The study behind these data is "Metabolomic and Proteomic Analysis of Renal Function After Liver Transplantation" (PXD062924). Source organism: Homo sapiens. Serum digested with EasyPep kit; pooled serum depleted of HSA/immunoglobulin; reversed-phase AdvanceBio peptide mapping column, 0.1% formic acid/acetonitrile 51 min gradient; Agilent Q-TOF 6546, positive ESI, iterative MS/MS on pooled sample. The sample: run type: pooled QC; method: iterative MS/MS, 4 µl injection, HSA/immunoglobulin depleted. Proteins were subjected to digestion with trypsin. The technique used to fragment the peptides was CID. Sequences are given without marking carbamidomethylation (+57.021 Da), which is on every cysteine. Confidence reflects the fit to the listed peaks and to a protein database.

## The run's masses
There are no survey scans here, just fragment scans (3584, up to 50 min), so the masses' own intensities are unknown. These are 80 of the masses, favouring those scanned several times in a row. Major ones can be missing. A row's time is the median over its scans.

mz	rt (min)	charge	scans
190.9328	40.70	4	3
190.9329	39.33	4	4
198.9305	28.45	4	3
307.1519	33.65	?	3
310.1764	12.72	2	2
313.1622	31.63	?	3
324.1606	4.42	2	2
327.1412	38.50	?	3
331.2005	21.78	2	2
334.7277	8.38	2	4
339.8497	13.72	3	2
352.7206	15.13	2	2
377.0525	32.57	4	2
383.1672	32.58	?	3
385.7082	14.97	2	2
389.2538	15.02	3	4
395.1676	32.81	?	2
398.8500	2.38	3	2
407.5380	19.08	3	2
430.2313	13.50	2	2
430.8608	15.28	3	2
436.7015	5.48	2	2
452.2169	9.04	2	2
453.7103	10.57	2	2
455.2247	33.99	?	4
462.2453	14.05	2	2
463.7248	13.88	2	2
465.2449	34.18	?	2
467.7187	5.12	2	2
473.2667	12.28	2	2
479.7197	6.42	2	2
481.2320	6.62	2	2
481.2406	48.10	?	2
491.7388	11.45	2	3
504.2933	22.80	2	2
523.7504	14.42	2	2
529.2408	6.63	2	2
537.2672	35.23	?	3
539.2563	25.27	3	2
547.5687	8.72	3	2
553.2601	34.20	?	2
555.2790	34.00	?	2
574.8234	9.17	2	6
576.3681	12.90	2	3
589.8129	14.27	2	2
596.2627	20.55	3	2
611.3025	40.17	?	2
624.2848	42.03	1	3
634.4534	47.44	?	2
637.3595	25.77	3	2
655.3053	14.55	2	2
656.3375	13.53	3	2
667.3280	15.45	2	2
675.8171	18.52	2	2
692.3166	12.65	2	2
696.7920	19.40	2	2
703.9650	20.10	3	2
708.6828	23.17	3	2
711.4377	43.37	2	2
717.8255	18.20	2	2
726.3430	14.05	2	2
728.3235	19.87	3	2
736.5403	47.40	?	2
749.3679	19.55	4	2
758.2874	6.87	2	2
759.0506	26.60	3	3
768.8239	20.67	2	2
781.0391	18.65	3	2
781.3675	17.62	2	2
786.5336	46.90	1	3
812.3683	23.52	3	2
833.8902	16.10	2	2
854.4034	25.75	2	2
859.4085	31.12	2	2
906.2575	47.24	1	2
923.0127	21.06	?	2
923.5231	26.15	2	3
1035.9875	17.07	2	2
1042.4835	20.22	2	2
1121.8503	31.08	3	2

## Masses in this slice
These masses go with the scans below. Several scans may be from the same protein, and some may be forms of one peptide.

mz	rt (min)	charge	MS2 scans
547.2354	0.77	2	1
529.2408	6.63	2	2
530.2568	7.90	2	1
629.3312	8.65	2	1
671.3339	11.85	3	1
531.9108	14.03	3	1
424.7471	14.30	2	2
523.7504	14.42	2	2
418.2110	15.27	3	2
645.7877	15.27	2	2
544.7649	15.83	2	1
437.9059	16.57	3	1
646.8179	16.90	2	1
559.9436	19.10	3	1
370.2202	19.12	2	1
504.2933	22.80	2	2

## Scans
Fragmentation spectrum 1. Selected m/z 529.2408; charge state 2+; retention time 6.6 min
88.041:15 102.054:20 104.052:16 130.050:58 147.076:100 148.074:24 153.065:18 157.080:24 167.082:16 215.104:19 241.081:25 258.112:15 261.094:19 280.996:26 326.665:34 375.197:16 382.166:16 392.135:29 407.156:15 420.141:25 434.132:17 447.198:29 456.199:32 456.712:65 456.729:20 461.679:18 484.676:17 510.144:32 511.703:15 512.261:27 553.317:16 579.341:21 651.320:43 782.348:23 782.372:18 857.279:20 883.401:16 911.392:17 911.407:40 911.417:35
Call: no reliable match

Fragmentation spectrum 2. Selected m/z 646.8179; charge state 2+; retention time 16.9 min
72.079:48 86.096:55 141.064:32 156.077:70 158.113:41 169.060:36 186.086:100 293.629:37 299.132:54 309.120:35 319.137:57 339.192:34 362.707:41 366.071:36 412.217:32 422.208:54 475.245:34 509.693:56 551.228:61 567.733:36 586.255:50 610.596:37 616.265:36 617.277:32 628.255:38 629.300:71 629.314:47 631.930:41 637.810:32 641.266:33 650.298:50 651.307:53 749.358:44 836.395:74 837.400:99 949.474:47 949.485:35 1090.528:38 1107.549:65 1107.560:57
Call: GQGTLSVVTMYH [high, 99%]
Ions assigned: 72.079 = V immonium | 86.096 = L/I immonium | 156.077 = y1 | 169.060 = b2-NH3 | 186.086 = b2 | 319.137 = y2 | 475.245 = y8²⁺ | 551.228 = y4 | 637.810 = precursor-H2O²⁺ | 650.298 = y5 | 749.358 = y6 | 836.395 = y7 | 949.485 = y8 | 1107.549 = y10

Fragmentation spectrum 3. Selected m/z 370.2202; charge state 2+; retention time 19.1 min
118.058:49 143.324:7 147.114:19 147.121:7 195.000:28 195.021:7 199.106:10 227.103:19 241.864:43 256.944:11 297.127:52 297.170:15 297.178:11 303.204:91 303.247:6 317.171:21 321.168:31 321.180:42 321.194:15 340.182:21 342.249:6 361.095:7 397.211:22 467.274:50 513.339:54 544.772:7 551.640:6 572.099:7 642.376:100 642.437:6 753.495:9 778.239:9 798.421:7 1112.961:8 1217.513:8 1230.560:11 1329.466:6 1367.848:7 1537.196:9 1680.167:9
Call: PEGIPVK [fairly high, 90%]
Ions assigned: 147.114 = y1 | 199.106 = a2 | 227.103 = b2 | 397.211 = b4 | 513.339 = y5 | 642.376 = y6

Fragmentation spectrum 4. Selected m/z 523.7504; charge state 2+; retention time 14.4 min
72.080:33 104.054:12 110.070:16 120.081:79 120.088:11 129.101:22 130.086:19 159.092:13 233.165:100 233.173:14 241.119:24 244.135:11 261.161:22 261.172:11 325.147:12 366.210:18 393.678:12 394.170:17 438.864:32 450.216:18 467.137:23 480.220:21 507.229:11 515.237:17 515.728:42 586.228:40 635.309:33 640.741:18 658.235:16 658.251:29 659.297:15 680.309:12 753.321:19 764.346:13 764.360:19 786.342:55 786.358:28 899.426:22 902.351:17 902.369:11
Call: FISLGEACK and a sodium ion in place of a proton (+21.982 Da), position not fixed by the fragments [low, 40%]
Ions assigned: 120.081 = F immonium | 129.101 = y1-H2O | 130.086 = y1-NH3 | 233.165 = a2 | 261.161 = b2 | 393.678 = y7²⁺ | 450.216 = y8²⁺ | 515.237 = precursor-NH3²⁺ | 586.228 = y5 | 786.342 = y7 | 899.426 = y8

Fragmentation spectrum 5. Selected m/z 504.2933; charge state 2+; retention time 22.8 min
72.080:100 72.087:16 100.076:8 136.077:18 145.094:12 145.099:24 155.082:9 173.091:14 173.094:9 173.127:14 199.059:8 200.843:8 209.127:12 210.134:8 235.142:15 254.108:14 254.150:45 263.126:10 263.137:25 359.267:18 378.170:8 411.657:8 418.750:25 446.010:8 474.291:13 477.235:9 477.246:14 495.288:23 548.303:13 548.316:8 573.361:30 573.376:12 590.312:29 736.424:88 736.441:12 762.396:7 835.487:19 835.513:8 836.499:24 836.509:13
Call: ATVYVDVLK [high, 99%]
Ions assigned: 72.080 = V immonium | 136.077 = Y immonium | 145.099 = a2 | 155.082 = b2-H2O | 173.091 = b2 | 235.142 = int VY-CO | 254.150 = b3-H2O | 263.137 = int VY | 359.267 = y3 | 474.291 = y4 | 477.235 = int VYVD | 495.288 = precursor-H2O²⁺ | 573.361 = y5 | 736.424 = y6 | 835.487 = y7

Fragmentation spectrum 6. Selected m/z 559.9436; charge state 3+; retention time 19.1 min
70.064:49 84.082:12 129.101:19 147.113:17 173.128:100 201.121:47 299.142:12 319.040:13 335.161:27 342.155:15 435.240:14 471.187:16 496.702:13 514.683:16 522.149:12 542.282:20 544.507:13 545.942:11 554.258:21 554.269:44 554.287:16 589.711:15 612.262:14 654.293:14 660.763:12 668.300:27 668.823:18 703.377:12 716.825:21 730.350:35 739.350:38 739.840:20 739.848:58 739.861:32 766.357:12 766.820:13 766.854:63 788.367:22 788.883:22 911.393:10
Call: no confident match

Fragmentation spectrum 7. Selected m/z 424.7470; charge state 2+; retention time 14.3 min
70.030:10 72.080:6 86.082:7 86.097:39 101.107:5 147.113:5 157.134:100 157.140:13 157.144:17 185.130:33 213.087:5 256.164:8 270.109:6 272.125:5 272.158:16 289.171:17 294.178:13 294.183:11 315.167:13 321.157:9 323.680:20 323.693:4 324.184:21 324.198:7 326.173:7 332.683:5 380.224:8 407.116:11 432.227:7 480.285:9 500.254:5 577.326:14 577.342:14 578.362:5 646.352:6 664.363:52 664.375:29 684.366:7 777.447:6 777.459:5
Call: ALSPSVFK [high, 98%]
Ions assigned: 72.080 = V immonium | 86.097 = L/I immonium | 101.107 = K immonium | 147.113 = y1 | 157.134 = a2 | 185.130 = b2 | 272.125 = int SPS | 272.158 = b3 | 289.171 = y5²⁺ | 294.183 = y2 | 323.680 = y6-H2O²⁺ | 332.683 = y6²⁺ | 380.224 = y7-H2O²⁺ | 480.285 = y4 | 577.342 = y5 | 646.352 = y6-H2O | 664.363 = y6 | 684.366 = b7-H2O | 777.447 = y7

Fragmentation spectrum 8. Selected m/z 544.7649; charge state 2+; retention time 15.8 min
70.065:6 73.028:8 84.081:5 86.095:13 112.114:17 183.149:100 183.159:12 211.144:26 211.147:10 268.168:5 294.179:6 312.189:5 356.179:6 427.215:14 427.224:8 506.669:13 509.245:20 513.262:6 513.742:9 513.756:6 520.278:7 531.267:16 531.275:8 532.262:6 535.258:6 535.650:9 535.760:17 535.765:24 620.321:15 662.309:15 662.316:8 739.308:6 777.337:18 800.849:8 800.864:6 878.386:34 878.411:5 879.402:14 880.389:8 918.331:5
Call: [+26.0157]-ALTDMPQMR [fairly high, 85%]
Ions assigned: 70.065 = P immonium | 86.095 = L/I immonium | 183.149 = a2 | 211.144 = b2 | 294.179 = b3-H2O | 312.189 = b3 | 427.215 = b4 | 513.262 = y4-H2O | 531.267 = y4 | 535.760 = precursor-H2O²⁺ | 662.309 = y5 | 777.337 = y6 | 878.386 = y7

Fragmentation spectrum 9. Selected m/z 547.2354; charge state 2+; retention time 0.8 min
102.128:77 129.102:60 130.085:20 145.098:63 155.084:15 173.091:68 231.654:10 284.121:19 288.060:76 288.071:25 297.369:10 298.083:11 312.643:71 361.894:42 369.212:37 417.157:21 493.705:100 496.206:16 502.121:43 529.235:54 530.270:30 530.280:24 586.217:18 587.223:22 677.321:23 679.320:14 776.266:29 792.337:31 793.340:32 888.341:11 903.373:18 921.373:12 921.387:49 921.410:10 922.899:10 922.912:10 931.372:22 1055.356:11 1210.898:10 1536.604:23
Call: ATEDEGSEQK [fairly high, 90%]
Ions assigned: 129.102 = y1-H2O | 130.085 = y1-NH3 | 145.098 = a2 | 155.084 = b2-H2O | 173.091 = b2 | 284.121 = b3-H2O | 417.157 = b4 | 677.321 = y6 | 792.337 = y7 | 793.340 = y7+i | 903.373 = y8-H2O | 921.373 = y8

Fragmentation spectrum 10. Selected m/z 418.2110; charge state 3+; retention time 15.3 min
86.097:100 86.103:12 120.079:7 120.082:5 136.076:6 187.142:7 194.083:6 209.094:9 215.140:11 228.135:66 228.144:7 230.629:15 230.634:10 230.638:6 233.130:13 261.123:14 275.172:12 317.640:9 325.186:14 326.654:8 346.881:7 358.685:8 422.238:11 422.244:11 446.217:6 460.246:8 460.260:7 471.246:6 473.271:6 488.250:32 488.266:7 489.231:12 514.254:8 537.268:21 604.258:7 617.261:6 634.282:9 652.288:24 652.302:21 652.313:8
Call: VQPYLDDFQK [high, 99%]
Ions assigned: 86.097 = L/I immonium | 120.082 = F immonium | 136.076 = Y immonium | 228.135 = b2 | 233.130 = int PY-CO | 261.123 = int PY | 275.172 = y2 | 317.640 = y5-H2O²⁺ | 325.186 = b3 | 326.654 = y5²⁺ | 422.238 = y3 | 488.250 = b4 | 489.231 = int PYLD | 537.268 = y4 | 604.258 = int PYLDD | 634.282 = y5-H2O | 652.288 = y5

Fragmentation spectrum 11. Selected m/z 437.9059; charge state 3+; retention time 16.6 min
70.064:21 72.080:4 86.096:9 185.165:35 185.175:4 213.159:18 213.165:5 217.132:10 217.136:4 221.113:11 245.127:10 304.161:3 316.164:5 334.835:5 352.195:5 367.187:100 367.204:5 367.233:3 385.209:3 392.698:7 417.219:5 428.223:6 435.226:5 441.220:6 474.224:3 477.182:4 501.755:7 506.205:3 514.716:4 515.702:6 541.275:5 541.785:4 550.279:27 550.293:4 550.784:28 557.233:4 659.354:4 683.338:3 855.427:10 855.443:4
Call: LVPFATELHER [high, 99%]
Ions assigned: 70.064 = P immonium | 72.080 = V immonium | 86.096 = L/I immonium | 185.165 = a2 | 213.159 = b2 | 217.132 = int PF-CO | 221.113 = y3²⁺ | 245.127 = int PF | 304.161 = y2 | 316.164 = int PFA | 334.835 = y8³⁺ | 367.187 = y9³⁺ | 392.698 = y6²⁺ | 428.223 = y7²⁺ | 441.220 = y3 | 501.755 = y8²⁺ | 541.275 = y9-H2O²⁺ | 550.279 = y9²⁺ | 550.784 = y9²⁺+i | 683.338 = y5 | 855.427 = y7

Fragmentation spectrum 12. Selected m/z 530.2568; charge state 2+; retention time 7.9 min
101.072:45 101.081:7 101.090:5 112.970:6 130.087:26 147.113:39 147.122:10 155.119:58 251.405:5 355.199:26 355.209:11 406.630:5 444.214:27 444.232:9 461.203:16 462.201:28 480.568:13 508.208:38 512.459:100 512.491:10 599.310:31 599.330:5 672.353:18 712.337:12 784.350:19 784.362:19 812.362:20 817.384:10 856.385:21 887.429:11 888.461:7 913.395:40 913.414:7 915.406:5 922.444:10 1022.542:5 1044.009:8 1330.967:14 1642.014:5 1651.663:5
Call: no peptide assigned

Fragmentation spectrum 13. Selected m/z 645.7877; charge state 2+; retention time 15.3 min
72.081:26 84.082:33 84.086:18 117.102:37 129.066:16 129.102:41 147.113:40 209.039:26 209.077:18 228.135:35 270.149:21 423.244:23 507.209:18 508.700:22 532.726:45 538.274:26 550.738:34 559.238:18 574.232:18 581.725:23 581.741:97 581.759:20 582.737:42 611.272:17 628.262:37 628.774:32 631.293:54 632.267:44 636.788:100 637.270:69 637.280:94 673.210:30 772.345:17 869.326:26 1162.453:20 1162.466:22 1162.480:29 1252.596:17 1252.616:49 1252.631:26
Call: unassigned

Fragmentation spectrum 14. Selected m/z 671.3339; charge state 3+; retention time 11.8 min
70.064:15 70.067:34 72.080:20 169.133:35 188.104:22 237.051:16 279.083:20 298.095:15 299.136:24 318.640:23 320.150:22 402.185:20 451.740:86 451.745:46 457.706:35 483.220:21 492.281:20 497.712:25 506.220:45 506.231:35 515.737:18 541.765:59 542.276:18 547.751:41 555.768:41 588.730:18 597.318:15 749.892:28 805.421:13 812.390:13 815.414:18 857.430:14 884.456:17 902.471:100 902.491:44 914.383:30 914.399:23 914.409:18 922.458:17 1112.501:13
Call: [+26.0157]-SGQSEDRQPVPGQQMTLK [very low, 30%]
Ions assigned: 70.064 = P immonium | 72.080 = V immonium | 299.136 = b3 | 451.740 = y8²⁺ | 457.706 = b8²⁺ | 492.281 = y4 | 497.712 = b9-NH3²⁺ | 506.231 = b9²⁺ | 555.768 = b10²⁺ | 805.421 = y7 | 857.430 = y15²⁺ | 884.456 = y8-H2O | 902.471 = y8 | 914.399 = b8

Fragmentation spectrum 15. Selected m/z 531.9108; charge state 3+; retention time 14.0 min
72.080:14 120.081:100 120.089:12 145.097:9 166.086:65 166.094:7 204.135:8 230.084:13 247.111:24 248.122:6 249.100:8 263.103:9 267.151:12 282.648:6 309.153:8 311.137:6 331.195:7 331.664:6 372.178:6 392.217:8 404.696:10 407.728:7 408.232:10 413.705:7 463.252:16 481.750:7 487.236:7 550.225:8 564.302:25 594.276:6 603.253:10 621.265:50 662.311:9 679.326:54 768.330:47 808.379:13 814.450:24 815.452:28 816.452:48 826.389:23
Call: HPDEAAFFDTASTGK [high, 99%]
Ions assigned: 120.081 = F immonium | 204.135 = y2 | 263.103 = int FD | 282.648 = y6²⁺ | 311.137 = b6²⁺ | 392.217 = y4 | 404.696 = y8-H2O²⁺ | 413.705 = y8²⁺ | 463.252 = y5 | 487.236 = y9²⁺ | 550.225 = b5 | 564.302 = y6 | 603.253 = b6-H2O | 621.265 = b6 | 662.311 = y7-NH3 | 679.326 = y7 | 768.330 = b7 | 808.379 = y8-H2O | 826.389 = y8

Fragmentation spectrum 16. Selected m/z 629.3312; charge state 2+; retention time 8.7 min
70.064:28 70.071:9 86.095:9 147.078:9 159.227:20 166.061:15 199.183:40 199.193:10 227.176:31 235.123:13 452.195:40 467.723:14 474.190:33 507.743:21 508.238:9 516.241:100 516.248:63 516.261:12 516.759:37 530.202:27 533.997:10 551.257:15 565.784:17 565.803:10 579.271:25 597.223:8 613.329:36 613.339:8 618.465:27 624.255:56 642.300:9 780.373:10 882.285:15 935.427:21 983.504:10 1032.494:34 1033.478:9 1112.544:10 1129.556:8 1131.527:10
Call: LLPHANEVSQK and a sodium ion in place of a proton (+21.982 Da), position not fixed by the fragments [very low, 25%]
Ions assigned: 70.064 = P immonium | 86.095 = L/I immonium | 199.183 = a2 | 227.176 = b2 | 467.723 = y8²⁺ | 507.743 = y9-NH3²⁺ | 516.248 = y9²⁺ | 780.373 = b7-NH3 | 983.504 = b9

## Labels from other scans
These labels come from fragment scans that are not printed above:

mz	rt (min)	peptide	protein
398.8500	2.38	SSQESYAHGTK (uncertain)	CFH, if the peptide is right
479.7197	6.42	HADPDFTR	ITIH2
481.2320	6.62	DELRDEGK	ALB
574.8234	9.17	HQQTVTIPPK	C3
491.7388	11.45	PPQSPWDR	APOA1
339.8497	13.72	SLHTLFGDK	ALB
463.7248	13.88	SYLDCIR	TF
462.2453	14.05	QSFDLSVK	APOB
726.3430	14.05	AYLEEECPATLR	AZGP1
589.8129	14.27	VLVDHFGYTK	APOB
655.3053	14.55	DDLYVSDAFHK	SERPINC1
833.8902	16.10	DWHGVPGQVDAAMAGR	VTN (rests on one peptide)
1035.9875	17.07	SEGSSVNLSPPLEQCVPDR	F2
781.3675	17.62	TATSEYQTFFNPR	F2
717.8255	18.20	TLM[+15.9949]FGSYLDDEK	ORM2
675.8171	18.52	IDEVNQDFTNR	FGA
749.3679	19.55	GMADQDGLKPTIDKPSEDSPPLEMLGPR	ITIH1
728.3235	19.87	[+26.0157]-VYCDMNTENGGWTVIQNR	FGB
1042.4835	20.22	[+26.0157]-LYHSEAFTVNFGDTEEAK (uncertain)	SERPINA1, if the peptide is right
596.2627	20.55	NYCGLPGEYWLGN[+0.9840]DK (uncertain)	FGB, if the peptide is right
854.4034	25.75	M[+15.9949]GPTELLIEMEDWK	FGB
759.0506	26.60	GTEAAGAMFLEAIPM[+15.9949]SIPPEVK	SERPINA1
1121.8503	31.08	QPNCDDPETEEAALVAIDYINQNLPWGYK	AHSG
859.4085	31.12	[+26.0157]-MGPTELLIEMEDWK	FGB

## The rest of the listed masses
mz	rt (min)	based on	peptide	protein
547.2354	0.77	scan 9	ATEDEGSEQK	SERPINC1
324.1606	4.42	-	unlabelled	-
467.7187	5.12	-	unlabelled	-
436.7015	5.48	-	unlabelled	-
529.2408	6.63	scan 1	unlabelled	-
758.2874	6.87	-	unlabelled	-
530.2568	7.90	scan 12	unlabelled	-
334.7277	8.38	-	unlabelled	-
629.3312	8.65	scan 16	LLPHANEVSQK and a sodium ion in place of a proton (+21.982 Da), position not fixed by the fragments (only a guess)	APOA4, if the peptide is right
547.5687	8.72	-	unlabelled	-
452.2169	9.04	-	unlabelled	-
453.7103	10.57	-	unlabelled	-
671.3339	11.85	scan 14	[+26.0157]-SGQSEDRQPVPGQQMTLK (only a guess)	C3, if the peptide is right
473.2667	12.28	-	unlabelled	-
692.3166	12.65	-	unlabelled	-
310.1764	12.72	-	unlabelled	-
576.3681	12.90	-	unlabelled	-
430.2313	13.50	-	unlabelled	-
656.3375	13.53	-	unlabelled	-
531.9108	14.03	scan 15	HPDEAAFFDTASTGK	FGA
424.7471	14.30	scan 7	ALSPSVFK	SERPING1
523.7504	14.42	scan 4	FISLGEACK, carrying a sodium ion in place of a proton (+21.982 Da) at an undetermined site (only a guess)	C3, if the peptide is right
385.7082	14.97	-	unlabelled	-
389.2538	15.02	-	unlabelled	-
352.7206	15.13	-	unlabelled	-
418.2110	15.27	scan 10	VQPYLDDFQK	APOA1
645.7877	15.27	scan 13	unlabelled	-
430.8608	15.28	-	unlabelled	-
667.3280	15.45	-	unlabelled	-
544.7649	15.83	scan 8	[+26.0157]-ALTDMPQMR	FGA
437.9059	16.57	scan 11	LVPFATELHER	APOA4
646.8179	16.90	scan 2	GQGTLSVVTMYH	C3
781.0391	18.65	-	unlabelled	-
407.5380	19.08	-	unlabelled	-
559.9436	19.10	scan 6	unlabelled	-
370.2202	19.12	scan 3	PEGIPVK	C3
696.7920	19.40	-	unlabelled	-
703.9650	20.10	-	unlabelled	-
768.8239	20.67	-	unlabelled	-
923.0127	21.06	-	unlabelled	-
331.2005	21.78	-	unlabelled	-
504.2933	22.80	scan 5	ATVYVDVLK	APOA1
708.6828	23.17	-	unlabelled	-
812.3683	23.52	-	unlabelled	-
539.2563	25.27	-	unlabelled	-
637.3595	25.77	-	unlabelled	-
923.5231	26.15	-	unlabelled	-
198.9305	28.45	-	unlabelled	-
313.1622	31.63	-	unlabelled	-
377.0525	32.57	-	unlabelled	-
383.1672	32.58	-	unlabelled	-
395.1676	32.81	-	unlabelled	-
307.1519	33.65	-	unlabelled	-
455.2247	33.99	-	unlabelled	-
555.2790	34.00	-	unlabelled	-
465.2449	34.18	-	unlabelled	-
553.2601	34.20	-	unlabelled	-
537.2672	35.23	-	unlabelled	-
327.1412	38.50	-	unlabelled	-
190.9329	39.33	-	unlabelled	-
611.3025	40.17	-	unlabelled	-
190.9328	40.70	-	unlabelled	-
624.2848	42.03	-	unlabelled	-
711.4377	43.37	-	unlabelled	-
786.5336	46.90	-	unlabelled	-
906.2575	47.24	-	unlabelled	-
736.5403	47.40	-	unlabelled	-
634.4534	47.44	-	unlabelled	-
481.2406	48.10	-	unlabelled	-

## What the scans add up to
- Scans 2 and 3: 2 peptides of Complement C3 (C3, P01024). These scans cover residues 170-176 and 1338-1349 of its 1663 residues. Scans 4 and 14 may belong here too.
- Scans 5 and 10: 2 peptides of Apolipoprotein A-I (APOA1, P02647). These scans cover residues 39-47 and 121-130 of its 267 residues.
- Scans 8 and 15: 2 peptides of Fibrinogen alpha chain (FGA, P02671). These scans cover residues 250-258 and 513-527 of its 866 residues.